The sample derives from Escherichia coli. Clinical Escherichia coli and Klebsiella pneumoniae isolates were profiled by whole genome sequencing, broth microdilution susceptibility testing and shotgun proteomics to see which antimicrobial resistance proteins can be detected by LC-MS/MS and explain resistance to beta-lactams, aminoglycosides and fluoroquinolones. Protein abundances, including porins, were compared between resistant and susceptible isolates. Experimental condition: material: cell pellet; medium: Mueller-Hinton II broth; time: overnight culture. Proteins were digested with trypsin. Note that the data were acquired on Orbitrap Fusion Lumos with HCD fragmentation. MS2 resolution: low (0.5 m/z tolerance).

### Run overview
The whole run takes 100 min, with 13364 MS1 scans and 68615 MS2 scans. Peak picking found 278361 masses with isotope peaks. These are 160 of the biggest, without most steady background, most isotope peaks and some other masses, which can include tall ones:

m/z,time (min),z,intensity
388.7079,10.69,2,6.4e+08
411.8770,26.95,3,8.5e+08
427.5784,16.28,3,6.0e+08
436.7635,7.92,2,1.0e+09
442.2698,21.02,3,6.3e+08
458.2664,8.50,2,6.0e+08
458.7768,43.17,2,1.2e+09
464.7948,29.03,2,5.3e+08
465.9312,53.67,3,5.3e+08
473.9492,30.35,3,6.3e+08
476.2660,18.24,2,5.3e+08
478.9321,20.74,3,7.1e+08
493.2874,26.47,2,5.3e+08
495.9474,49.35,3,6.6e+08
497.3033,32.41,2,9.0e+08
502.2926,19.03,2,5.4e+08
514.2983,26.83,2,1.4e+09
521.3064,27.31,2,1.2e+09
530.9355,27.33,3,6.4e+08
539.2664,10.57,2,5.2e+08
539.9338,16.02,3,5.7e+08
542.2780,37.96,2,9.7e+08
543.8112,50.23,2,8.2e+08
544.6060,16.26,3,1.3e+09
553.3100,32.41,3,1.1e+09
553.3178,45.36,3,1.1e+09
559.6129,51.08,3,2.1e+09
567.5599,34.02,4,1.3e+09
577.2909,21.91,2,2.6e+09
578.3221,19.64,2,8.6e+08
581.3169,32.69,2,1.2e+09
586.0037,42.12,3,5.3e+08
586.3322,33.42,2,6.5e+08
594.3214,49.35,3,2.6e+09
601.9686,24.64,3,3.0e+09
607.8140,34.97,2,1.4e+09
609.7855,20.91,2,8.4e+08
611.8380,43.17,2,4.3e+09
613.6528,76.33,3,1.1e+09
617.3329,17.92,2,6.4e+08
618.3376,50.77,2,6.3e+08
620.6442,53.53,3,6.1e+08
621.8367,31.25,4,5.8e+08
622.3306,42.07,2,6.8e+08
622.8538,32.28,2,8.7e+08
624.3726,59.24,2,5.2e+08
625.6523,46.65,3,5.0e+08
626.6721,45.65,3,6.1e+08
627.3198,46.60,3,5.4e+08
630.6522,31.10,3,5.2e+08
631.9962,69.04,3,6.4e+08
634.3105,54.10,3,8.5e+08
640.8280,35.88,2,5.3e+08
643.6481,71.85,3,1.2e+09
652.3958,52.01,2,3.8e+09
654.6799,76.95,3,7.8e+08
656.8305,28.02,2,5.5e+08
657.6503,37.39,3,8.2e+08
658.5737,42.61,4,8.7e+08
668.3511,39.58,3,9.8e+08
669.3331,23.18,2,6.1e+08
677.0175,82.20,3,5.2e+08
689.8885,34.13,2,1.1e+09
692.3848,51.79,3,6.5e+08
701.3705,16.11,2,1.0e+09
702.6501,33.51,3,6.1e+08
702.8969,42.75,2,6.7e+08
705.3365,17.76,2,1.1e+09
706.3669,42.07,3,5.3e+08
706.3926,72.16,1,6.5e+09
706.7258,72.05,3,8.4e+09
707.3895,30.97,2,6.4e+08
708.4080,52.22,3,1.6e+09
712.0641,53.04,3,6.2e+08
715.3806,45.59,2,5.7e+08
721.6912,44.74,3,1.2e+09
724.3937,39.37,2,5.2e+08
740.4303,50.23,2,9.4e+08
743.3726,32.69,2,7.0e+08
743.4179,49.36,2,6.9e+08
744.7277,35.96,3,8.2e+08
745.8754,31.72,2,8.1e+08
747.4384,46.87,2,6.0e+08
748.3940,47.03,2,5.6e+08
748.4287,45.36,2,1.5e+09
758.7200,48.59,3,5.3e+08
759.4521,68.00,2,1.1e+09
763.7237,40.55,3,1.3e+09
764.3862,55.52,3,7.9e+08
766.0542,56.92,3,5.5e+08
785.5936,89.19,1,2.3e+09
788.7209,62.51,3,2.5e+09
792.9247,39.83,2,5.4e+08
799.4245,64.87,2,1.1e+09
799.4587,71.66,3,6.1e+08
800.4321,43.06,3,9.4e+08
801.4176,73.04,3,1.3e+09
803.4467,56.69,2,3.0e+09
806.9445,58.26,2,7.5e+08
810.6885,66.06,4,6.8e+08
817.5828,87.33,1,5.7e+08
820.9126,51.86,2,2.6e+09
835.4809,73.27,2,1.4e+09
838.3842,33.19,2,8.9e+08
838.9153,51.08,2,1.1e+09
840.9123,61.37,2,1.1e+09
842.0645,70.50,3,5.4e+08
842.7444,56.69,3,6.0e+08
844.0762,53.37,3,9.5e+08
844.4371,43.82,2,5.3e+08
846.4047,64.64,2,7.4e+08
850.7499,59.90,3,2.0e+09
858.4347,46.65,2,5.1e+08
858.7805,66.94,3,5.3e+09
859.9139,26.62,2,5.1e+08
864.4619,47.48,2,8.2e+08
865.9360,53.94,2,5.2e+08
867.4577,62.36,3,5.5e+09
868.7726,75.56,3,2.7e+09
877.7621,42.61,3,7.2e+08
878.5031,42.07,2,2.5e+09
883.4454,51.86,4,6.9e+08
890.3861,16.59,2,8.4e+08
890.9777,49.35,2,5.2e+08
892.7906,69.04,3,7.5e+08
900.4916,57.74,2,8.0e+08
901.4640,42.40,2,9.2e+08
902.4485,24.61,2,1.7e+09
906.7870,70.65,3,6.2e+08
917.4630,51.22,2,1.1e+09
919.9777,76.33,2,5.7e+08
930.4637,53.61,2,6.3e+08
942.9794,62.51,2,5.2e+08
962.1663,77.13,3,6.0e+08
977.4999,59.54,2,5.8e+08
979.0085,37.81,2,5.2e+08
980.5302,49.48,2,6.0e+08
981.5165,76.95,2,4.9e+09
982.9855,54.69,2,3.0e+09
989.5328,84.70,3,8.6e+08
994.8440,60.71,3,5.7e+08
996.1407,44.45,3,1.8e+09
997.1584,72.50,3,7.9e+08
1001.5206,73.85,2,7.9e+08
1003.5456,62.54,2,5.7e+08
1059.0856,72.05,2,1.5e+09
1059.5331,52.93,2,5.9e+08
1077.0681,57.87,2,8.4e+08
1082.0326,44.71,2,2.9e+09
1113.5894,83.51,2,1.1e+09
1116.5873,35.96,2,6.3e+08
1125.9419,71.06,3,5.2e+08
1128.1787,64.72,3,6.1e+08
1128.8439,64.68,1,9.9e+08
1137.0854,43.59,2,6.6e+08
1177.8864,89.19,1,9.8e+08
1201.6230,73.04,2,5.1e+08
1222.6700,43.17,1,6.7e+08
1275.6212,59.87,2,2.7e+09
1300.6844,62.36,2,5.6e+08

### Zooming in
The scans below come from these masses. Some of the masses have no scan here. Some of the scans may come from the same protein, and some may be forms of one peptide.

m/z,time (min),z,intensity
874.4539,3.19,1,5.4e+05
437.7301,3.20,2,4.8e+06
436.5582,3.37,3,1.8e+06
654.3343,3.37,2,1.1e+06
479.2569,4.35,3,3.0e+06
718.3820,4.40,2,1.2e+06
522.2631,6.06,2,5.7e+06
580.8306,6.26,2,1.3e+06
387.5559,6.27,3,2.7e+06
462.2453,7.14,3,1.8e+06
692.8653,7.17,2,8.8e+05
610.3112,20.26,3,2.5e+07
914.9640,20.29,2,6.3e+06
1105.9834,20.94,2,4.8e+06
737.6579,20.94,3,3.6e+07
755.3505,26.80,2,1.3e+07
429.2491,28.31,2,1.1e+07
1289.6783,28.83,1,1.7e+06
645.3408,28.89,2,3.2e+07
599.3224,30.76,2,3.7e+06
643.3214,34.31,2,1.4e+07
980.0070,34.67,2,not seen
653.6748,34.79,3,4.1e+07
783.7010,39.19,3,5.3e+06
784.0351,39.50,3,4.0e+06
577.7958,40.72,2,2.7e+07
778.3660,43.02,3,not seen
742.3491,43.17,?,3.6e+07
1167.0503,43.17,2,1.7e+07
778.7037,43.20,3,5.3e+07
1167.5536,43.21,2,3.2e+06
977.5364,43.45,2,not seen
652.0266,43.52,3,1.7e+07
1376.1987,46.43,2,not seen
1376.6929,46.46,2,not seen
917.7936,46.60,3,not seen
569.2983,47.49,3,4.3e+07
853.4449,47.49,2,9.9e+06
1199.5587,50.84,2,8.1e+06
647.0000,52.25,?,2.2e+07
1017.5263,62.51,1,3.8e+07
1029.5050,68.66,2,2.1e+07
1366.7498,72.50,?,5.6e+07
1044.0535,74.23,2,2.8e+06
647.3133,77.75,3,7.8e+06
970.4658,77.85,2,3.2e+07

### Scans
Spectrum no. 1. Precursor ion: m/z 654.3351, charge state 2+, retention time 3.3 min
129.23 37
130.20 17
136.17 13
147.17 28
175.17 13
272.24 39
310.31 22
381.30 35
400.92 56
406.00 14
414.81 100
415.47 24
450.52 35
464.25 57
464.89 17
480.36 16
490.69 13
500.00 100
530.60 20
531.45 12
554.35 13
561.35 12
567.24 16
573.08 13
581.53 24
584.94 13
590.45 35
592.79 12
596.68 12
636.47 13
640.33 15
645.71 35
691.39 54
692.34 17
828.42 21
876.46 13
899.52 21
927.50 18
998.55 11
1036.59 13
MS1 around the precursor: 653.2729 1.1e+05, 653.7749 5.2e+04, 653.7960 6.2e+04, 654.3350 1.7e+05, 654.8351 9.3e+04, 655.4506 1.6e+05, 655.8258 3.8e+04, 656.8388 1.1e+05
Fragment assignments: 129.23 is a1, 136.17 is imm(Y), 147.17 is y1, 272.24 is b2, 310.31 is y2, 381.30 is y3, 414.81 is b7 2+, 464.25 is b8 2+, 480.36 is y4, 500.00 is b9 2+, 554.35 is b5, 581.53 is b10 2+, 645.71 is precursor-H2O 2+, 691.39 is b6, 692.34 is b6 13C, 828.42 is b7, 899.52 is a8, 927.50 is b8, 998.55 is b9, 1036.59 is y9
Leading candidate: RDPQGHHVAYK (prob. 99%)
Protein: Dimethyl sulfoxide reductase DmsA (dmsA, P18775)

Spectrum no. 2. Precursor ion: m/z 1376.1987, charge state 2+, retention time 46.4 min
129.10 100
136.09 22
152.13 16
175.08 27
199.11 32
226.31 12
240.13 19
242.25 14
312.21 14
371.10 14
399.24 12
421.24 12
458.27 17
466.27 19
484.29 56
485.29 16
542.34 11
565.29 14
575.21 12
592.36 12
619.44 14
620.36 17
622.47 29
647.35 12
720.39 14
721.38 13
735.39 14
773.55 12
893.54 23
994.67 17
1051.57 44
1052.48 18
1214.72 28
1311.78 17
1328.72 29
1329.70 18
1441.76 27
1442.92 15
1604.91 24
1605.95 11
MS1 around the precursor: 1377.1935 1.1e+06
Fragment assignments: 136.09 is imm(Y), 175.08 is y1, 199.11 is a2, 466.27 is b4-H2O, 484.29 is b4, 485.29 is b4 13C, 565.29 is y5, 619.44 is a5, 622.47 is y6, 647.35 is b5, 735.39 is y7, 893.54 is y9, 994.67 is y10, 1051.57 is y11, 1052.48 is y11 13C, 1214.72 is y12, 1311.78 is y13-NH3, 1328.72 is y13, 1329.70 is y13 13C, 1441.76 is y14, 1442.92 is y14 13C, 1604.91 is y15, 1605.95 is y15 13C
Leading candidate: LIKEYGNESIYLNYGTGTLGGTMTR (prob. 90%)
Protein: Dimethyl sulfoxide reductase DmsA (dmsA, P18775)

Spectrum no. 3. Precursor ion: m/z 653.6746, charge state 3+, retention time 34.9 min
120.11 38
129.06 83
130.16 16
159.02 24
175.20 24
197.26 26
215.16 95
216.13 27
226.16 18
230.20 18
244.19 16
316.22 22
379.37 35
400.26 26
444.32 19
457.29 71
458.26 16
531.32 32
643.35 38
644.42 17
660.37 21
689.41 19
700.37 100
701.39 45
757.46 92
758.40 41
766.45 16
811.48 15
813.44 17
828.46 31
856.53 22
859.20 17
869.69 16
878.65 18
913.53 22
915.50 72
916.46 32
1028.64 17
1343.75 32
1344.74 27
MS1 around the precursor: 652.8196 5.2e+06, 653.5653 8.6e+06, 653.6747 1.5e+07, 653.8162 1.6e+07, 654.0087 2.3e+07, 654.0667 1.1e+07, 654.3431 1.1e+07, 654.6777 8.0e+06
Fragment assignments: 120.11 is imm(F), 159.02 is imm(W), 175.20 is y1, 215.16 is a2, 226.16 is b2-NH3, 400.26 is y3, 457.29 is y4, 458.26 is y4 13C, 643.35 is y5, 644.42 is y5 13C, 700.37 is y6, 701.39 is y6 13C, 766.45 is b8-H2O, 811.48 is y7-NH3, 828.46 is y7, 859.20 is y16 2+, 913.53 is b9-H2O, 915.50 is y8, 916.46 is y8 13C, 1028.64 is y9, 1343.75 is y12, 1344.74 is y12 13C
Leading candidate: EIGSTKPAFISQGWGPQR (prob. 99%)
Protein: Dimethyl sulfoxide reductase DmsA (dmsA, P18775)

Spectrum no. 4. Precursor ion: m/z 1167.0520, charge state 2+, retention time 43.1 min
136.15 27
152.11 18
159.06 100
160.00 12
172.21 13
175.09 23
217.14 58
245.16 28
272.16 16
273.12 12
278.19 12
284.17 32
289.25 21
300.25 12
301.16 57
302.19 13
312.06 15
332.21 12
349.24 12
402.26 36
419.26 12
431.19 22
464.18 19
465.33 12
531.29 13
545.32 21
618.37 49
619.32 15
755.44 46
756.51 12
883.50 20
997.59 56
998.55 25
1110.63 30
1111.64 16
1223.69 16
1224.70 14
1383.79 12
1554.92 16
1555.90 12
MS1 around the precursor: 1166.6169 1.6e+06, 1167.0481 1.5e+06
Fragment assignments: 136.15 is imm(Y), 159.06 is imm(W), 175.09 is y1, 217.14 is a2, 245.16 is b2, 272.16 is y2-NH3, 289.25 is y2, 402.26 is y3, 431.19 is b3, 531.29 is y4, 545.32 is b4, 618.37 is y5, 619.32 is y5 13C, 755.44 is y6, 756.51 is y6 13C, 883.50 is y7, 997.59 is y8, 998.55 is y8 13C, 1110.63 is y9, 1111.64 is y9 13C, 1223.69 is y10, 1224.70 is y10 13C, 1383.79 is y11, 1554.92 is y13, 1555.90 is y13 13C
Leading candidate: MIWNYAGNC[Carbamidomethyl]LINQHSEINR (prob. 99%)
Protein: Dimethyl sulfoxide reductase DmsA (dmsA, P18775)

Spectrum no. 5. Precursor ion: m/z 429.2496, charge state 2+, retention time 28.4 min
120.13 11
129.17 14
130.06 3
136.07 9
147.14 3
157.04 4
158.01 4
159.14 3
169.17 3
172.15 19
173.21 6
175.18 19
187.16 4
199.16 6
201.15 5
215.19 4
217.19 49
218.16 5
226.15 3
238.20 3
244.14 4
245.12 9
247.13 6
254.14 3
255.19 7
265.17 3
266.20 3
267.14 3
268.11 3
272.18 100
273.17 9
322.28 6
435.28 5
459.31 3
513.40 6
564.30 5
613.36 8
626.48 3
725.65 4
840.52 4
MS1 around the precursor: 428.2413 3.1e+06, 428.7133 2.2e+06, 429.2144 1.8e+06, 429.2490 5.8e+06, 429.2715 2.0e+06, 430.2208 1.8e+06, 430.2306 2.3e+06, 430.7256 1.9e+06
Fragment assignments: 157.04 is y1-H2O, 158.01 is y1-NH3, 175.18 is y1, 217.19 is a2, 245.12 is b2, 254.14 is y2-H2O, 255.19 is y2-NH3, 272.18 is y2, 613.36 is y5
Leading candidate: MIIIDPR (prob. 80%)
Protein: Dimethyl sulfoxide reductase DmsA (dmsA, P18775), if the peptide is right

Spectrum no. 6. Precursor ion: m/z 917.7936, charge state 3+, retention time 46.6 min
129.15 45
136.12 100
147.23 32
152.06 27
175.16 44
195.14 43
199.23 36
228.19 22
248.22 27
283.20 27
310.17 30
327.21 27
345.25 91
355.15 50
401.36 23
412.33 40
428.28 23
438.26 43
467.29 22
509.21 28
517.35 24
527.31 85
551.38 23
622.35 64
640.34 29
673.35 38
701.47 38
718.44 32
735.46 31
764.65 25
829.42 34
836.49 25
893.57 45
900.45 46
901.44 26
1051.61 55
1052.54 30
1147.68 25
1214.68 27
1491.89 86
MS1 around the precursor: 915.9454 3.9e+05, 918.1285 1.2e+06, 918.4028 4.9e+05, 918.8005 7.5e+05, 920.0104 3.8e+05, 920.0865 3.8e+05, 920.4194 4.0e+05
The same neutral mass as scan 2, at another charge and at about the same time. Recurring here: scan 2's y1, y6, y7, y9, y11 and y12.
Fragment assignments: 136.12 is imm(Y), 175.16 is y1, 199.23 is a2, 283.20 is y5 2+, 467.29 is b4-NH3, 622.35 is y6, 718.44 is y7-NH3, 735.46 is y7, 836.49 is y8, 893.57 is y9, 1051.61 is y11, 1052.54 is y11 13C, 1147.68 is b10, 1214.68 is y12
Leading candidate: LIKEYGNESIYLNYGTGTLGGTMTR (prob. 99%)
Protein: Dimethyl sulfoxide reductase DmsA (dmsA, P18775)

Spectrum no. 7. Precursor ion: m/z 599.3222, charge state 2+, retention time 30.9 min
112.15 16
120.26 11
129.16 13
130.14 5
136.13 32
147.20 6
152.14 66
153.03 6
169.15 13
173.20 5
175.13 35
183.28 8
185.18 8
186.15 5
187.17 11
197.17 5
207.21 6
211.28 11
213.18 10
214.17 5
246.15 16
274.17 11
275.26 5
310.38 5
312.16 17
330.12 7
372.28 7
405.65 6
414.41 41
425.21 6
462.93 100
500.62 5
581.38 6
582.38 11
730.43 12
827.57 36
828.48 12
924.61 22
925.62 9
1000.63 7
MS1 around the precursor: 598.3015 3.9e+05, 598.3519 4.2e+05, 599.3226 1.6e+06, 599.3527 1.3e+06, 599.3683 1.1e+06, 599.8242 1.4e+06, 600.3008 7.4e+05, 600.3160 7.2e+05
Fragment assignments: 175.13 is y1, 246.15 is y2 or a2, 274.17 is b2, 414.41 is y8 2+, 462.93 is y9 2+, 730.43 is y7, 827.57 is y8, 828.48 is y8 13C, 924.61 is y9, 925.62 is y9 13C
Leading candidate: SWPPGNTLVAR (prob. 99%)
Protein: Dimethyl sulfoxide reductase DmsA (dmsA, P18775)

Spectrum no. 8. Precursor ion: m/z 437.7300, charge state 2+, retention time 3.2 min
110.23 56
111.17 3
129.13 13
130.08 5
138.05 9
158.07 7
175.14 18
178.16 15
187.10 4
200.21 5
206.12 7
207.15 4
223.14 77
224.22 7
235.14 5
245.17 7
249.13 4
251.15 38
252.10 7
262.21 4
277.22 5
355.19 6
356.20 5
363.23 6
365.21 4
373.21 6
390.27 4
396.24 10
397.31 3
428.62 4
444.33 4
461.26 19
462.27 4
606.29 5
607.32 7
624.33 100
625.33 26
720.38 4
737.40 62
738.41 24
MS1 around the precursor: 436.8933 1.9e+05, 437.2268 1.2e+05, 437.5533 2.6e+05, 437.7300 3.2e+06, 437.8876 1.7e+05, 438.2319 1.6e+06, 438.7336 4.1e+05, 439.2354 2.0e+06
Fragment assignments: 158.07 is y1-NH3, 175.14 is y1, 223.14 is a2, 245.17 is y2-NH3, 251.15 is b2, 262.21 is y2, 373.21 is y3-NH3, 390.27 is y3, 396.24 is b3-H2O, 397.31 is b3-H2O 13C, 444.33 is y4-NH3, 461.26 is y4, 462.27 is y4 13C, 606.29 is y5-H2O, 607.32 is y5-NH3, 624.33 is y5, 625.33 is y5 13C, 720.38 is y6-NH3, 737.40 is y6, 738.41 is y6 13C
Leading candidate: HLYAQSR (prob. 99%)
Protein: Dimethyl sulfoxide reductase DmsA (dmsA, P18775)

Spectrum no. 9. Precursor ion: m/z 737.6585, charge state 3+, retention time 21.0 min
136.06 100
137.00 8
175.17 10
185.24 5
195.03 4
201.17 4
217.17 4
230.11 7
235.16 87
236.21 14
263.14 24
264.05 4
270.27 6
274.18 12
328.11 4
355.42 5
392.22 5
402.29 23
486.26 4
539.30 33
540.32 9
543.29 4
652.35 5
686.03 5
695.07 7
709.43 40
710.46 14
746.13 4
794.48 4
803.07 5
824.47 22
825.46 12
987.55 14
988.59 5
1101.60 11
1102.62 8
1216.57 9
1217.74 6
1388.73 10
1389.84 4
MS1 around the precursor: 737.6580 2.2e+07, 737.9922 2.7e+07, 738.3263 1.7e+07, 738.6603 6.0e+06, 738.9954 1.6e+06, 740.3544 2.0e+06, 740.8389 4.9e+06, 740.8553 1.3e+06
Fragment assignments: 136.06 is imm(Y), 175.17 is y1, 235.16 is a2, 263.14 is b2, 270.27 is y4 2+, 274.18 is y2, 355.42 is y6 2+, 392.22 is b3, 402.29 is y3, 539.30 is y4, 540.32 is y4 13C, 652.35 is y5, 695.07 is y12 2+, 709.43 is y6, 710.46 is y6 13C, 824.47 is y7, 825.46 is y7 13C, 987.55 is y8, 988.59 is y8 13C, 1101.60 is y9, 1102.62 is y9 13C, 1216.57 is y10, 1217.74 is y10 13C, 1388.73 is y12, 1389.84 is y12 13C
Leading candidate: YVETDNTGDDNYDGLHQVR (prob. 99%)
Protein: Dimethyl sulfoxide reductase DmsA (dmsA, P18775)

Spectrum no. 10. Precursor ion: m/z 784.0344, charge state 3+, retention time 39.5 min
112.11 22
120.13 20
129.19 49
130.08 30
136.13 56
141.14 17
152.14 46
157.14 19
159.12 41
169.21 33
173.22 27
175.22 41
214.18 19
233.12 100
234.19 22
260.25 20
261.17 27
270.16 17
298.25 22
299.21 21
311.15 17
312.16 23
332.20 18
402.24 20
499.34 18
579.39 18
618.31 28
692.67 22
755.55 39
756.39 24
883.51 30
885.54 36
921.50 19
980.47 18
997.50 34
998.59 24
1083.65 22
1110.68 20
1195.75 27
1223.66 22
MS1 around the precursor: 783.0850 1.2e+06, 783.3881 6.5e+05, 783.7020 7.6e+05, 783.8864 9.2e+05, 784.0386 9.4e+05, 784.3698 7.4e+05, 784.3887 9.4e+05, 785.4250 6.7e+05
Fragment assignments: 120.13 is a1, 136.13 is imm(Y), 157.14 is y1-H2O, 159.12 is imm(W), 175.22 is y1, 233.12 is a2, 261.17 is b2, 402.24 is y3, 499.34 is y8 2+, 618.31 is y5, 692.67 is y11 2+, 755.55 is y6, 756.39 is y6 13C, 883.51 is y7, 980.47 is y8-NH3, 997.50 is y8, 998.59 is y8 13C, 1110.68 is y9, 1223.66 is y10
Leading candidate: M[Oxidation]IWNYAGNC[Carbamidomethyl]LINQHSEINR picked at isotope +1 (prob. 95%)
Protein: Dimethyl sulfoxide reductase DmsA (dmsA, P18775)

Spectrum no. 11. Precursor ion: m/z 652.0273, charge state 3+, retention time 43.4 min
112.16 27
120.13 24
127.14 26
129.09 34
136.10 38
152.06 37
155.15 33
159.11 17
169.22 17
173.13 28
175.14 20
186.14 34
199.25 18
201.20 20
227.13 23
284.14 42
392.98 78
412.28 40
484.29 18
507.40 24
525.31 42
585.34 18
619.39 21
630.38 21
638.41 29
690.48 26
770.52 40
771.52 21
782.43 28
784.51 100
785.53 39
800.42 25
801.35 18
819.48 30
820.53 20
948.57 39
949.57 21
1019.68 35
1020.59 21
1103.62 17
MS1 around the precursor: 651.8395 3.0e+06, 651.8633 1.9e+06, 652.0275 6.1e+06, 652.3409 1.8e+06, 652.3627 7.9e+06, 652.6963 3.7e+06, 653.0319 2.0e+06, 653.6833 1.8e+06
Fragment assignments: 129.09 is y1-H2O, 159.11 is imm(W), 199.25 is b2, 392.98 is y7 2+, 484.29 is y4-NH3, 585.34 is b5, 782.43 is b7-H2O or b15-H2O 2+, 784.51 is y7, 785.53 is y7 13C, 800.42 is b7
Leading candidate: TPEWASQITGVPADKIIK (prob. 60%)
Protein: Dimethyl sulfoxide reductase DmsA (dmsA, P18775), if the peptide is right

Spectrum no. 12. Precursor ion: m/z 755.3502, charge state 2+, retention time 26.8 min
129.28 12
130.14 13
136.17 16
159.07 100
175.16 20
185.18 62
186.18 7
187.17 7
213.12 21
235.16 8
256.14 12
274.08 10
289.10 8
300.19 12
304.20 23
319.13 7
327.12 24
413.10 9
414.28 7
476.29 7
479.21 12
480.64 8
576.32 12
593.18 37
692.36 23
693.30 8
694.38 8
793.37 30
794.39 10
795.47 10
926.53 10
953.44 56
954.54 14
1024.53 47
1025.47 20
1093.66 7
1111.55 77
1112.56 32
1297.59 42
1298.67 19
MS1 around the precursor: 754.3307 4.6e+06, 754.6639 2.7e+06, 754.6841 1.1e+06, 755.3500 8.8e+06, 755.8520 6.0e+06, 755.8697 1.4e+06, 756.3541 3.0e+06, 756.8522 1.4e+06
Fragment assignments: 159.07 is imm(W), 175.16 is y1, 185.18 is a2, 213.12 is b2, 319.13 is y3, 479.21 is y4, 576.32 is y5-NH3, 593.18 is y5, 692.36 is y6, 693.30 is y6 13C, 793.37 is y7, 794.39 is y7 13C, 953.44 is y8, 954.54 is y8 13C, 1024.53 is y9, 1025.47 is y9 13C, 1093.66 is y10-H2O, 1111.55 is y10, 1112.56 is y10 13C, 1297.59 is y11, 1298.67 is y11 13C
Leading candidate: VIWSAC[Carbamidomethyl]TVNC[Carbamidomethyl]GSR (prob. 99%)
Protein: Dimethyl sulfoxide reductase DmsA (dmsA, P18775)

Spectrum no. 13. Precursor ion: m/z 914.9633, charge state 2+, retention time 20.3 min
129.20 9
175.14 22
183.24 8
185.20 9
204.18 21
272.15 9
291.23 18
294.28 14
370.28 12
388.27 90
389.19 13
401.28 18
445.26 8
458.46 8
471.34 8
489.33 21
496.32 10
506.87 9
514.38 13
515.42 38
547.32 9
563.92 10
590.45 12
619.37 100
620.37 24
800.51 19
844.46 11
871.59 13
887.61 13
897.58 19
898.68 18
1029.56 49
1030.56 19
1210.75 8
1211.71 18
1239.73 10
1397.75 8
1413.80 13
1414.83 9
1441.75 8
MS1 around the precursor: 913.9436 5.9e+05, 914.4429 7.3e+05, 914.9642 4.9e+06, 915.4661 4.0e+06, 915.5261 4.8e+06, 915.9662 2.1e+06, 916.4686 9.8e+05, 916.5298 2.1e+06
Fragment assignments: 129.20 is y1-H2O, 204.18 is y2, 291.23 is y3, 370.28 is y4-H2O, 388.27 is y4, 389.19 is y4 13C, 471.34 is y5-H2O, 489.33 is y5, 515.42 is b9 2+, 563.92 is b10 2+, 590.45 is y6, 619.37 is b5, 620.37 is b5 13C, 800.51 is y8, 844.46 is b7, 897.58 is y9-NH3 or b8-H2O, 1029.56 is b9, 1030.56 is b9 13C, 1210.75 is y12, 1211.71 is a11, 1239.73 is b11, 1413.80 is a13, 1441.75 is b13
Leading candidate: AFREDPQANPLTTPSGK (prob. 99%)
Protein: Dimethyl sulfoxide reductase DmsA (dmsA, P18775)

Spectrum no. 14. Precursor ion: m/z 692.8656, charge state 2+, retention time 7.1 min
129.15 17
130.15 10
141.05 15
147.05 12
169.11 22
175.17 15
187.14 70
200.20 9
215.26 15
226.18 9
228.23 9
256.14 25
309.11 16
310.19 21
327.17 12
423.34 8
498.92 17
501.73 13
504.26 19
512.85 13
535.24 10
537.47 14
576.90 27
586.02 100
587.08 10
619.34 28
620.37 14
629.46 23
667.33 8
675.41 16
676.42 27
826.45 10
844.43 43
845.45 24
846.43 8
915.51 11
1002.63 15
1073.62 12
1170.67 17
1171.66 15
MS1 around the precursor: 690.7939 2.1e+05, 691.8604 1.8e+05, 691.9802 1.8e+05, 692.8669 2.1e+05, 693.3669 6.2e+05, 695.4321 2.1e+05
Fragment assignments: 129.15 is y1-H2O, 147.05 is y1, 187.14 is a2, 215.26 is b2, 310.19 is y2, 501.73 is y9 2+, 504.26 is y4, 537.47 is y10 2+, 586.02 is y11 2+, 619.34 is y5, 826.45 is y7-H2O, 844.43 is y7, 845.45 is y7 13C, 915.51 is y8, 1002.63 is y9, 1073.62 is y10, 1170.67 is y11, 1171.66 is y11 13C
Leading candidate: TLPASAPKN[Deamidated]GHYK (prob. 98%)
Protein: Dimethyl sulfoxide reductase DmsA (dmsA, P18775)

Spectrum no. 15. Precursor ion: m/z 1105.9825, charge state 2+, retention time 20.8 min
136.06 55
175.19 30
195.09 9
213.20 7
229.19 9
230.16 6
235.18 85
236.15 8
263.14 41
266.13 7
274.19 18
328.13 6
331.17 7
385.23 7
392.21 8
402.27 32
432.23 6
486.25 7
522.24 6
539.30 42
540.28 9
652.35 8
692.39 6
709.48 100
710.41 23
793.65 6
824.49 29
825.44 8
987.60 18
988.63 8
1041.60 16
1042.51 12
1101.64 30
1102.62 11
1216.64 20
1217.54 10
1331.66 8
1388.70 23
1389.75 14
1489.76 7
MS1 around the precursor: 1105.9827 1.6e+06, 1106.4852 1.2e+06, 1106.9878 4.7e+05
Same neutral mass as scan 9, at another charge and at about the same time. The peaks in common include that scan's y4, y5, y6, y7, y8, y9, y10 and y12.
Fragment assignments: 175.19 is y1, 235.18 is a2, 263.14 is b2, 274.19 is y2, 385.23 is y3-NH3, 392.21 is b3, 402.27 is y3, 522.24 is y4-NH3, 539.30 is y4, 540.28 is y4 13C, 652.35 is y5, 692.39 is y6-NH3, 709.48 is y6, 710.41 is y6 13C, 793.65 is y14-H2O 2+, 824.49 is y7, 825.44 is y7 13C, 987.60 is y8, 988.63 is y8 13C, 1101.64 is y9, 1102.62 is y9 13C, 1216.64 is y10, 1217.54 is y10 13C, 1331.66 is y11, 1388.70 is y12, 1389.75 is y12 13C, 1489.76 is y13
Leading candidate: YVETDNTGDDNYDGLHQVR (prob. 99%)
Protein: Dimethyl sulfoxide reductase DmsA (dmsA, P18775)

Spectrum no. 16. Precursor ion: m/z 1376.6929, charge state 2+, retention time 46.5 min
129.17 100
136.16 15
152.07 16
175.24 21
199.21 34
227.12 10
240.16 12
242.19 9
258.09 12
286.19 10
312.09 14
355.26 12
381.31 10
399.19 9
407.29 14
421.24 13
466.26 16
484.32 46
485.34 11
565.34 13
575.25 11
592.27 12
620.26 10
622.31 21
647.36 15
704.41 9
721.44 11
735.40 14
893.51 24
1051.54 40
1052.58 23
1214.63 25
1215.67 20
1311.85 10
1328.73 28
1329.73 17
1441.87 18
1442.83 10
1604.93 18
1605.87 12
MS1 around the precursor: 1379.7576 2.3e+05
Fragment assignments: 136.16 is imm(Y), 175.24 is y1, 199.21 is a2, 227.12 is b2, 355.26 is b3, 407.29 is y3, 466.26 is b4-H2O, 484.32 is b4, 485.34 is b4 13C, 565.34 is y5, 622.31 is y6, 647.36 is b5, 704.41 is b6, 721.44 is y14 2+, 735.40 is y7, 893.51 is y9, 1051.54 is y11, 1052.58 is y11 13C, 1214.63 is y12, 1215.67 is y12 13C, 1328.73 is y13, 1329.73 is y13 13C, 1441.87 is y14, 1442.83 is y14 13C, 1604.93 is y15, 1605.87 is y15 13C
Leading candidate: LIKEYGNESIYLNYGTGTLGGTMTR picked at isotope +1 (prob. 95%)
Protein: Dimethyl sulfoxide reductase DmsA (dmsA, P18775)

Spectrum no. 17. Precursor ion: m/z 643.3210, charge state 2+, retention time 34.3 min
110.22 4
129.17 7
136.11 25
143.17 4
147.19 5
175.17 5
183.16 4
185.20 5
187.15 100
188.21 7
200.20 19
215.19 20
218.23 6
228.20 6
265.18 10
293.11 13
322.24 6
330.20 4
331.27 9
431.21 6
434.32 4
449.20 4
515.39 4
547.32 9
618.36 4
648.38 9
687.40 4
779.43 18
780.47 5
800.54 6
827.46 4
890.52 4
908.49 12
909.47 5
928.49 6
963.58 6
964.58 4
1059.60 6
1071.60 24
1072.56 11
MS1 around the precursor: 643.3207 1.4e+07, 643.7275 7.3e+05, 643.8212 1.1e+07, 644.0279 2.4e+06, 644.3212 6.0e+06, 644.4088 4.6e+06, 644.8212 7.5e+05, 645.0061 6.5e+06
Fragment assignments: 129.17 is y1-H2O, 136.11 is imm(Y), 147.19 is y1, 187.15 is a2, 200.20 is y2-H2O, 215.19 is b2, 218.23 is y2, 265.18 is y5-H2O 2+, 331.27 is y3, 547.32 is y5, 648.38 is y6, 779.43 is y7, 780.47 is y7 13C, 890.52 is y8-H2O, 908.49 is y8, 909.47 is y8 13C, 1071.60 is y9, 1072.56 is y9 13C
Leading candidate: TIYEMTSELAK (prob. 99%)
Protein: Dimethyl sulfoxide reductase DmsA (dmsA, P18775)

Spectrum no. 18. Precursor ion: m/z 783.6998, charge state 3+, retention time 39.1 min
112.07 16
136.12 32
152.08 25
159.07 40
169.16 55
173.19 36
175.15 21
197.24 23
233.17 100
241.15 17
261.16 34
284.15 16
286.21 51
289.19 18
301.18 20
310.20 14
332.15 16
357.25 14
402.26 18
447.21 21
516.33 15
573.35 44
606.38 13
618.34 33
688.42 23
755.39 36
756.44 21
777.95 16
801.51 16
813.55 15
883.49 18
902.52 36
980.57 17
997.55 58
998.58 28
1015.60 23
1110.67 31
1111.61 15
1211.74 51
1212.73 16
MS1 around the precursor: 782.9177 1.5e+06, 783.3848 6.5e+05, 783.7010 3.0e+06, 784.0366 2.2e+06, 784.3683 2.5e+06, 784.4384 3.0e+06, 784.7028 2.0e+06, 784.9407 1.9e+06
Against scan 4, this peptide measures about 15.99 Da heavier. The peaks in common include that scan's y1, y2, y3, y5, y6, y7, y8 and y9. Moved by the same mass: scan 4's b2 to 261.16, b3 to 447.21.
Fragment assignments: 136.12 is imm(Y), 159.07 is imm(W), 175.15 is y1, 233.17 is a2, 261.16 is b2, 289.19 is y2, 402.26 is y3, 447.21 is b3, 618.34 is y5, 755.39 is y6, 756.44 is y6 13C, 813.55 is y14 2+, 883.49 is y7, 980.57 is y8-NH3, 997.55 is y8, 998.58 is y8 13C, 1110.67 is y9, 1111.61 is y9 13C
Leading candidate: M[Oxidation]IWNYAGNC[Carbamidomethyl]LINQHSEINR (prob. 99%)
Protein: Dimethyl sulfoxide reductase DmsA (dmsA, P18775)

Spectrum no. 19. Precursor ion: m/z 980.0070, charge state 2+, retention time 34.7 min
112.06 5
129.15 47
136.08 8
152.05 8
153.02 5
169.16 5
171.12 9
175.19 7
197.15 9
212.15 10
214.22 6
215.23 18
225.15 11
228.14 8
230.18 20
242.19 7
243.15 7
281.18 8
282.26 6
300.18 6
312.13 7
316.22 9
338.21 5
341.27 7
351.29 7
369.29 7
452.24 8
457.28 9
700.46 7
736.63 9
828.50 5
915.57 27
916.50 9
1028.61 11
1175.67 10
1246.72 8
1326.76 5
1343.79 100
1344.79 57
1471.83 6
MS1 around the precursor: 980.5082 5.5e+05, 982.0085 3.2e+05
The same neutral mass as scan 3, in a different charge state and at about the same time. The peaks in common include scan 3's y1, y4, y6, y7, y8, y9 and y12.
Fragment assignments: 175.19 is y1, 215.23 is a2, 225.15 is b2-H2O, 243.15 is b2, 300.18 is b3, 369.29 is b4-H2O, 457.28 is y4, 700.46 is y6, 736.63 is y13 2+, 828.50 is y7, 915.57 is y8, 916.50 is y8 13C, 1028.61 is y9, 1175.67 is y10, 1246.72 is y11, 1326.76 is y12-NH3, 1343.79 is y12, 1344.79 is y12 13C, 1471.83 is y13
Leading candidate: EIGSTKPAFISQGWGPQR (prob. 99%)
Protein: Dimethyl sulfoxide reductase DmsA (dmsA, P18775)

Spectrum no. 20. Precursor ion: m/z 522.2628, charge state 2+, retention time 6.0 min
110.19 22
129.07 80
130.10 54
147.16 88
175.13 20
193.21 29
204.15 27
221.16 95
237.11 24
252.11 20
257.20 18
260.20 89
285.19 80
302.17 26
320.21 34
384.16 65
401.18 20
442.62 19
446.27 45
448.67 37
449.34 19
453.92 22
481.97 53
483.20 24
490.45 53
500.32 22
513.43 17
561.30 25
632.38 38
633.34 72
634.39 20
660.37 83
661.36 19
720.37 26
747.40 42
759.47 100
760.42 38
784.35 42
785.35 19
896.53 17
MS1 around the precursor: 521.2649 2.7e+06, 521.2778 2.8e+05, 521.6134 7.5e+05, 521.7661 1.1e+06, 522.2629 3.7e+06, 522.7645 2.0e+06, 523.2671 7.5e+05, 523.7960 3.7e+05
Fragment assignments: 110.19 is imm(H), 129.07 is y1-H2O, 147.16 is y1, 257.20 is a2, 260.20 is y2, 285.19 is b2, 384.16 is b3, 446.27 is y4, 448.67 is y8 2+, 513.43 is precursor-H2O 2+, 561.30 is y5, 660.37 is y6, 661.36 is y6 13C, 759.47 is y7, 760.42 is y7 13C, 784.35 is b7, 785.35 is b7 13C, 896.53 is y8
Leading candidate: M[Oxidation]HVVDGEIK (prob. 99%)
Protein: Dimethyl sulfoxide reductase DmsA (dmsA, P18775)

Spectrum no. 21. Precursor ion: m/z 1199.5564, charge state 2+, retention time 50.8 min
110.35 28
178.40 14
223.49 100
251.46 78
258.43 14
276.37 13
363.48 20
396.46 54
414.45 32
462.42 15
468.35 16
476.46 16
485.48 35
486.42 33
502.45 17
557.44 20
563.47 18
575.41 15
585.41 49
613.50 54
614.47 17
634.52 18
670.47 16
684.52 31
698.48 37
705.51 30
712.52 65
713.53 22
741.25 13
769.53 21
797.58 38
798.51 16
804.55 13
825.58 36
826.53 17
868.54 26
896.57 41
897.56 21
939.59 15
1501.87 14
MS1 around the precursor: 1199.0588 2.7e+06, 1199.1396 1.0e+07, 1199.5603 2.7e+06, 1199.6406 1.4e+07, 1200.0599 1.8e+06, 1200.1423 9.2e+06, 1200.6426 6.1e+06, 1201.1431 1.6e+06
Fragment assignments: none made
Leading candidate: unknown

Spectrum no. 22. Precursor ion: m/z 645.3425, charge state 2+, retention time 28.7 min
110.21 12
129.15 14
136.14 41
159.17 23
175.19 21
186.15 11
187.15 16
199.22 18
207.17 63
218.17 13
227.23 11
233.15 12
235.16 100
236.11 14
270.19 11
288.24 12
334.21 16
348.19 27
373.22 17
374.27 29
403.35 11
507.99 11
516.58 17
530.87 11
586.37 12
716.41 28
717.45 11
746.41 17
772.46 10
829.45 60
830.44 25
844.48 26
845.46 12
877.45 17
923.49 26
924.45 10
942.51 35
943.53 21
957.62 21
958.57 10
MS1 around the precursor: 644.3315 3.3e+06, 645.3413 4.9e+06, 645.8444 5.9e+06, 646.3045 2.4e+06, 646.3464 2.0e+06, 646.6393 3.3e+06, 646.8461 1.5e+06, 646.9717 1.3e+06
Fragment assignments: 129.15 is y1-H2O, 136.14 is imm(Y), 207.17 is a2, 218.17 is y2, 235.16 is b2, 348.19 is b3, 374.27 is y4, 586.37 is y6, 772.46 is y8, 829.45 is y9, 830.44 is y9 13C, 942.51 is y10, 943.53 is y10 13C
Leading candidate: AYILGEGPDGVAK (prob. 99%)
Protein: Dimethyl sulfoxide reductase DmsA (dmsA, P18775)

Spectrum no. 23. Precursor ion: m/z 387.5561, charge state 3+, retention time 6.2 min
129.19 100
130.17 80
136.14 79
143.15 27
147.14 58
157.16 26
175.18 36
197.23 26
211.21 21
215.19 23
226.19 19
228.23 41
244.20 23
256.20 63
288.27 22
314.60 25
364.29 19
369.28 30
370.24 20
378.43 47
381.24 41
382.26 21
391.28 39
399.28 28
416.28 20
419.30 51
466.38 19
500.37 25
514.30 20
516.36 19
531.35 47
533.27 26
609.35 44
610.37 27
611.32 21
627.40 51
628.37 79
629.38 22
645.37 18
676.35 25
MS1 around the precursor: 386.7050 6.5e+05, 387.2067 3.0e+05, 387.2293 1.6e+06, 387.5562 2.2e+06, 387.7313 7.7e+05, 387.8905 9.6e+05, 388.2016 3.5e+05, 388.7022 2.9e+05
Fragment assignments: 136.14 is imm(Y), 147.14 is y1, 228.23 is a2, 256.20 is b2, 314.60 is y5 2+, 364.29 is b6-H2O 2+, 391.28 is a3, 399.28 is y3-NH3, 416.28 is y3, 419.30 is b3, 514.30 is y4-NH3, 531.35 is y4, 533.27 is b4, 628.37 is y5, 629.38 is y5 13C
Leading candidate: RVYNPDRLK (prob. 99%)
Protein: Dimethyl sulfoxide reductase DmsA (dmsA, P18775)

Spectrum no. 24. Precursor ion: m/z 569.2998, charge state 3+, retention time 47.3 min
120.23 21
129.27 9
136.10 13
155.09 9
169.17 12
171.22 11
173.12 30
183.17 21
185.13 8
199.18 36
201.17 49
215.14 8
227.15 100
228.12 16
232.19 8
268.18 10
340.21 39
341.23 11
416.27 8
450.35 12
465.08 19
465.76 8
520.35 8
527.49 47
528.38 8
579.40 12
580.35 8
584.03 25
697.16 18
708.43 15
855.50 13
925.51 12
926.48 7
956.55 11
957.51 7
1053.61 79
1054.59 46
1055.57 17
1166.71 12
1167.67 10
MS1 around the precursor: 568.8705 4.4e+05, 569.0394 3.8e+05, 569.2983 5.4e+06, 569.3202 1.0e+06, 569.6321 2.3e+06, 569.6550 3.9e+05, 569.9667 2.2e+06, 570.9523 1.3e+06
Fragment assignments: 120.23 is imm(F), 173.12 is a2, 183.17 is b2-H2O, 201.17 is b2, 450.35 is y3, 465.08 is y11 3+, 520.35 is y13-H2O 3+, 527.49 is y8 2+, 579.40 is y4, 584.03 is y9 2+, 697.16 is y11 2+, 708.43 is y5, 855.50 is y6, 956.55 is y7, 957.51 is y7 13C, 1053.61 is y8, 1054.59 is y8 13C, 1166.71 is y9, 1167.67 is y9 13C
Leading candidate: EAIPELPTFEEFRK (prob. 99%)
Protein: Dimethyl sulfoxide reductase DmsA (dmsA, P18775)

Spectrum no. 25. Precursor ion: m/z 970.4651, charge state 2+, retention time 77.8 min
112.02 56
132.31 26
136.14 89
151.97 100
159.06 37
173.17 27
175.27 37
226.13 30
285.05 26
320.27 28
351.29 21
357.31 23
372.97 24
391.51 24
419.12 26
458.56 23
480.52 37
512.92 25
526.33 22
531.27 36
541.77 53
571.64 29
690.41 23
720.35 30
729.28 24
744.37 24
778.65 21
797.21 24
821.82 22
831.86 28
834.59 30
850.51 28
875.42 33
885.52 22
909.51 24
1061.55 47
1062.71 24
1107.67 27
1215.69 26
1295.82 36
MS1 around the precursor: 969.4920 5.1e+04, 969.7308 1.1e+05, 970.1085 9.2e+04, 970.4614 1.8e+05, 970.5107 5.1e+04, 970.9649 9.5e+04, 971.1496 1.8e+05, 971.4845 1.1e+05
Fragment assignments: 136.14 is imm(Y), 159.06 is imm(W), 173.17 is a2, 175.27 is y1, 531.27 is y9 2+ or y4-NH3, 720.35 is y6, 1061.55 is y9, 1062.71 is y9 13C, 1107.67 is b9, 1295.82 is y11
Leading candidate: ISWEEAYDIIATNMQR (prob. 90%)
Protein: Dimethyl sulfoxide reductase DmsA (dmsA, P18775)

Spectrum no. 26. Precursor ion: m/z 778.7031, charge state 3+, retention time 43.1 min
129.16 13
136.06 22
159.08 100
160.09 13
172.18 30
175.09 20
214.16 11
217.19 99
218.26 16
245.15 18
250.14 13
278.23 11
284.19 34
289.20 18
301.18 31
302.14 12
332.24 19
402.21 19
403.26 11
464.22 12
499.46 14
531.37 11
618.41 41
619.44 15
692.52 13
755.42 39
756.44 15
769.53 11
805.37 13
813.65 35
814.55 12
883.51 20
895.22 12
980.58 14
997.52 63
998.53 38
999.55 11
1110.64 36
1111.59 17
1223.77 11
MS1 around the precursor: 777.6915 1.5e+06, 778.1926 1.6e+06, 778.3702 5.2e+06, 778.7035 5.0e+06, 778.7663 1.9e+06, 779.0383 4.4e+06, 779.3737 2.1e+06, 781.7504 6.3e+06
Fragment assignments: 136.06 is imm(Y), 159.08 is imm(W), 175.09 is y1, 217.19 is a2, 245.15 is b2, 289.20 is y2, 402.21 is y3, 499.46 is y8 2+, 531.37 is y4, 618.41 is y5, 619.44 is y5 13C, 692.52 is y11 2+, 755.42 is y6, 756.44 is y6 13C, 813.65 is y14 2+, 883.51 is y7, 895.22 is y15 2+, 980.58 is y8-NH3, 997.52 is y8, 998.53 is y8 13C, 1110.64 is y9, 1111.59 is y9 13C, 1223.77 is y10
Leading candidate: MIWNYAGNC[Carbamidomethyl]LINQHSEINR picked at isotope +1 (prob. 95%)
Protein: Dimethyl sulfoxide reductase DmsA (dmsA, P18775)

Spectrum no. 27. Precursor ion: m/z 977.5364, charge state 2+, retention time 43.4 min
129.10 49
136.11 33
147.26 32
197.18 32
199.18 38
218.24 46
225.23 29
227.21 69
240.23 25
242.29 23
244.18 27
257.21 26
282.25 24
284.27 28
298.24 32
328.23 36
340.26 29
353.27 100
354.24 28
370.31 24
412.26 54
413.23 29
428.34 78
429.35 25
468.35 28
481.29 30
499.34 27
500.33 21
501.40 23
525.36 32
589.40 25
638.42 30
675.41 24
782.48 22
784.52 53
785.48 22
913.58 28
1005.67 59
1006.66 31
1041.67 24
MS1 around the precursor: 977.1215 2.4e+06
Fragment assignments: 129.10 is y1-H2O, 147.26 is y1, 199.18 is b2, 242.29 is y2-H2O, 328.23 is b3, 501.40 is y4, 782.48 is b7-H2O, 784.52 is y7, 785.48 is y7 13C, 913.58 is b8, 1041.67 is y10
Leading candidate: TPEWASQITGVPADKIIK (prob. 90%)
Protein: Dimethyl sulfoxide reductase DmsA (dmsA, P18775)

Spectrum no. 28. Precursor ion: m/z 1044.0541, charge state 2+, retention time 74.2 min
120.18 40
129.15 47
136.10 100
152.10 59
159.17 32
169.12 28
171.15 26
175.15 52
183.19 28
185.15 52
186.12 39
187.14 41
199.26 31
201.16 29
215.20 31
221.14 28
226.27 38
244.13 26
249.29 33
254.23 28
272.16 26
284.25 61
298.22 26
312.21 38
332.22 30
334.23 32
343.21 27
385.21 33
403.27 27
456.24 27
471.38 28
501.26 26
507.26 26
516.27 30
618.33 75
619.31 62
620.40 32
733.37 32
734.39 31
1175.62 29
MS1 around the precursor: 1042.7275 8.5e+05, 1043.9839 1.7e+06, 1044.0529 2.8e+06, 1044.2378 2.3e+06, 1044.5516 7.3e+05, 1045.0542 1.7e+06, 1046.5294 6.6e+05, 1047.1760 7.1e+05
Fragment assignments: 175.15 is y1, 185.15 is b2, 244.13 is a3, 254.23 is b3-H2O, 272.16 is b3, 385.21 is b4-H2O, 403.27 is b4, 516.27 is b5, 618.33 is y7, 733.37 is y8
Leading candidate: AISMLAILTGNVGIN[Deamidated]GGNSGAR (prob. 80%); else AISMLAILTGNVGINGGN[Deamidated]SGAR (prob. 5%)
Localization is not certain.
Protein: Dimethyl sulfoxide reductase DmsA (dmsA, P18775)

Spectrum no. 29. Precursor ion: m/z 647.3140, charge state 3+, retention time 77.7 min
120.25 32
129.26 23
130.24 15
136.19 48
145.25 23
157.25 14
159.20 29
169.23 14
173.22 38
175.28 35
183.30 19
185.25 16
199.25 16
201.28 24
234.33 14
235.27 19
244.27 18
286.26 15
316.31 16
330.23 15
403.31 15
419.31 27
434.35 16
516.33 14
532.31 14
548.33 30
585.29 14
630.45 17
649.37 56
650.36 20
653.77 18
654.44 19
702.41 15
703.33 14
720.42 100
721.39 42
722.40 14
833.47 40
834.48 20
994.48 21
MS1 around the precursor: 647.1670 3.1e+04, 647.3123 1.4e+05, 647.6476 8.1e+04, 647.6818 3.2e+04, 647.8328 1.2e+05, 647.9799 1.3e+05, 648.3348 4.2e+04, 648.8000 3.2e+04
Fragment assignments: 136.19 is imm(Y), 157.25 is y1-H2O, 159.20 is imm(W), 173.22 is a2, 175.28 is y1, 201.28 is b2, 286.26 is y2-NH3, 434.35 is y3, 516.33 is b4, 548.33 is y4, 649.37 is y5, 650.36 is y5 13C, 702.41 is y6-H2O, 720.42 is y6, 721.39 is y6 13C, 833.47 is y7, 834.48 is y7 13C, 994.48 is b8
Leading candidate: ISWEEAYDIIATNMQR (prob. 99%)
Protein: Dimethyl sulfoxide reductase DmsA (dmsA, P18775)

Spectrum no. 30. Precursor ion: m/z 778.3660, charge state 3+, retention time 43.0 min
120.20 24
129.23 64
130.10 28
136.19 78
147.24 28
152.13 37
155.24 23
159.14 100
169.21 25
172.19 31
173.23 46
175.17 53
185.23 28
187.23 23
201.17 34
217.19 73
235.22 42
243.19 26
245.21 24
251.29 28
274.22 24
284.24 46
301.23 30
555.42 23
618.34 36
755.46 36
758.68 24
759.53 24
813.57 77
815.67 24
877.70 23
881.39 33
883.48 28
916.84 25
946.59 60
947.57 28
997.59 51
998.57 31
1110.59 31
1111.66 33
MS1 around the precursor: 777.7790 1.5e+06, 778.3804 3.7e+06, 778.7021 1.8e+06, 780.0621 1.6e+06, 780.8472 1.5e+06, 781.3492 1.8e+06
The same neutral mass as scan 4, in a different charge state and at about the same time. Recurring here: scan 4's b2, y1, y5, y6, y7, y8 and y9.
Fragment assignments: 136.19 is imm(Y), 159.14 is imm(W), 175.17 is y1, 217.19 is a2, 245.21 is b2, 618.34 is y5, 755.46 is y6, 813.57 is y14 2+, 883.48 is y7, 997.59 is y8, 998.57 is y8 13C, 1110.59 is y9
Leading candidate: MIWNYAGNC[Carbamidomethyl]LINQHSEINR (prob. 99%)
Protein: Dimethyl sulfoxide reductase DmsA (dmsA, P18775)

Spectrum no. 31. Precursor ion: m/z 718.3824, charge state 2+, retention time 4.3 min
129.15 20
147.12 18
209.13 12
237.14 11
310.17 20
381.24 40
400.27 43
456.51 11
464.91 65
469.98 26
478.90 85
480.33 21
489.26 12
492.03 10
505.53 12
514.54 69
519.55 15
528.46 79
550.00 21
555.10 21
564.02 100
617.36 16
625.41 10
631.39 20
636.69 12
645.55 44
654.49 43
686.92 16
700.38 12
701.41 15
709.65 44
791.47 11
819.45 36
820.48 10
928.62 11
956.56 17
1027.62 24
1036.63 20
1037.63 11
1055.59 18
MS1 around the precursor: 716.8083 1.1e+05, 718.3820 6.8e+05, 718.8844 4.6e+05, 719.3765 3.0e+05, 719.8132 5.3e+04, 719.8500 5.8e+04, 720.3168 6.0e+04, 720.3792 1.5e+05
Compared with scan 1, this peptide measures about 128.09 Da heavier. The peaks in common include scan 1's y1, y2, y3 and y9. Shifted by that mass, divided by the ion's charge: scan 1's b2 to 400.27 (b3 here), b6 to 819.45 (b7 here), b7 to 956.56 (b8 here), b7 2+ to 478.90 (b8 2+ here), b8 to 1055.59 (b9 here).
Fragment assignments: 129.15 is y1-H2O, 147.12 is y1, 310.17 is y2, 381.24 is y3, 400.27 is b3, 478.90 is b8 2+, 480.33 is y4 or b4-NH3, 528.46 is b9 2+, 564.02 is b10 2+, 617.36 is y5, 625.41 is b5, 645.55 is b11 2+ or y11-H2O 2+, 654.49 is y11 2+, 709.65 is precursor-H2O 2+, 791.47 is a7, 819.45 is b7, 820.48 is b7 13C, 956.56 is b8, 1027.62 is a9, 1036.63 is y9, 1037.63 is y9 13C, 1055.59 is b9
Leading candidate: KRDPQGHHVAYK (prob. 99%)
Protein: Dimethyl sulfoxide reductase DmsA (dmsA, P18775)

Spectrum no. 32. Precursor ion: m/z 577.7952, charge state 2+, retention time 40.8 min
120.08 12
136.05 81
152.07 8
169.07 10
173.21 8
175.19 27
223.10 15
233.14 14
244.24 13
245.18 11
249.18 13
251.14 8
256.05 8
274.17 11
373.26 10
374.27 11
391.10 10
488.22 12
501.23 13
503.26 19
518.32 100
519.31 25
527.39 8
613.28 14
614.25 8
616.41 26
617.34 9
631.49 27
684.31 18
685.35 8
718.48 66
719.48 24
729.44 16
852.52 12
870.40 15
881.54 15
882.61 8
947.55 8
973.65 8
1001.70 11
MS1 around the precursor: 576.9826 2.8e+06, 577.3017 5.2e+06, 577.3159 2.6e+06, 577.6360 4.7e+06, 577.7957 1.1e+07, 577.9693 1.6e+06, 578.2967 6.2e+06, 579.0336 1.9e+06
Fragment assignments: 120.08 is imm(F), 136.05 is imm(Y), 169.07 is b2-H2O, 175.19 is y1, 256.05 is b3-H2O, 274.17 is b3 or y2, 518.32 is y4, 519.31 is y4 13C, 631.49 is y5, 718.48 is y6, 719.48 is y6 13C, 881.54 is y7, 882.61 is y7 13C
Leading candidate: EGSYSLPFVR (prob. 99%)
Protein: Dimethyl sulfoxide reductase DmsA (dmsA, P18775)

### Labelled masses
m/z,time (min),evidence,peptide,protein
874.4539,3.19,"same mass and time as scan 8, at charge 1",HLYAQSR,dmsA
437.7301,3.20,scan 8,HLYAQSR,dmsA
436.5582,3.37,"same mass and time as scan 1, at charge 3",RDPQGHHVAYK,dmsA
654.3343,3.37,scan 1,RDPQGHHVAYK,dmsA
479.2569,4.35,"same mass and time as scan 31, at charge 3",KRDPQGHHVAYK,dmsA
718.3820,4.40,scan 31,KRDPQGHHVAYK,dmsA
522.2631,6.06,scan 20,M[Oxidation]HVVDGEIK,dmsA
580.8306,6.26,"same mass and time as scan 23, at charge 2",RVYNPDRLK,dmsA
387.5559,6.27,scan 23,RVYNPDRLK,dmsA
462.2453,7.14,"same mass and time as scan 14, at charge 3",TLPASAPKN[Deamidated]GHYK,dmsA
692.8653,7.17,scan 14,TLPASAPKN[Deamidated]GHYK,dmsA
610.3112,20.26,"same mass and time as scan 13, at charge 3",AFREDPQANPLTTPSGK,dmsA
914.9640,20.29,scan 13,AFREDPQANPLTTPSGK,dmsA
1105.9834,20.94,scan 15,YVETDNTGDDNYDGLHQVR,dmsA
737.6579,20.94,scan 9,YVETDNTGDDNYDGLHQVR,dmsA
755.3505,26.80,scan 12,VIWSAC[Carbamidomethyl]TVNC[Carbamidomethyl]GSR,dmsA
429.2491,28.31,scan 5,MIIIDPR (uncertain),"dmsA, if the peptide is right"
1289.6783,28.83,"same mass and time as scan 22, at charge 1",AYILGEGPDGVAK,dmsA
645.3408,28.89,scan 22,AYILGEGPDGVAK,dmsA
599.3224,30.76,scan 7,SWPPGNTLVAR,dmsA
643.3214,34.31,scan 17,TIYEMTSELAK,dmsA
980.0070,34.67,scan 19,EIGSTKPAFISQGWGPQR,dmsA
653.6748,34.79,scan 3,EIGSTKPAFISQGWGPQR,dmsA
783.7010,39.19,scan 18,M[Oxidation]IWNYAGNC[Carbamidomethyl]LINQHSEINR,dmsA
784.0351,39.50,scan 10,M[Oxidation]IWNYAGNC[Carbamidomethyl]LINQHSEINR picked at isotope +1,dmsA
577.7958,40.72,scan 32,EGSYSLPFVR,dmsA
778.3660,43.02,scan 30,MIWNYAGNC[Carbamidomethyl]LINQHSEINR,dmsA
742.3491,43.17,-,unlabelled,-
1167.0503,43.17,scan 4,MIWNYAGNC[Carbamidomethyl]LINQHSEINR,dmsA
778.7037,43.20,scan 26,MIWNYAGNC[Carbamidomethyl]LINQHSEINR picked at isotope +1,dmsA
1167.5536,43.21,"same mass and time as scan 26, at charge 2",MIWNYAGNC[Carbamidomethyl]LINQHSEINR picked at isotope +1,dmsA
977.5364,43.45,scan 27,TPEWASQITGVPADKIIK,dmsA
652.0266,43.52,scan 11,TPEWASQITGVPADKIIK (uncertain),"dmsA, if the peptide is right"
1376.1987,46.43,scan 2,LIKEYGNESIYLNYGTGTLGGTMTR,dmsA
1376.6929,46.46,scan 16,LIKEYGNESIYLNYGTGTLGGTMTR picked at isotope +1,dmsA
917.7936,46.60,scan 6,LIKEYGNESIYLNYGTGTLGGTMTR,dmsA
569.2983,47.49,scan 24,EAIPELPTFEEFRK,dmsA
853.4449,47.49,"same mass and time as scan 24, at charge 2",EAIPELPTFEEFRK,dmsA
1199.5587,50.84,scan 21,unlabelled,-
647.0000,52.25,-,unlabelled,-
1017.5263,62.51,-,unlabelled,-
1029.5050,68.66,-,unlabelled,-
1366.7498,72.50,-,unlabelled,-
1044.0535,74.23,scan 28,AISMLAILTGNVGIN[Deamidated]GGNSGAR (site uncertain),dmsA
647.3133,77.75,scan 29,ISWEEAYDIIATNMQR,dmsA
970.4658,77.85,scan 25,ISWEEAYDIIATNMQR,dmsA

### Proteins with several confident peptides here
- Scans 1, 2, 3, 4, 6, 7, 8, 9, 10, 12, 13, 14, 15, 16, 17, 18, 19, 20, 22, 23, 24, 25, 26, 27, 28, 29, 30, 31 and 32: 20 peptides of Dimethyl sulfoxide reductase DmsA (dmsA, P18775). These scans cover residues 58-70, 75-102, 113-121, 138-189, 326-369, 373-390, 400-431, 477-495, 565-575, 595-615 and 621-649 of its 814 residues. Scans 5 and 11 may belong here too.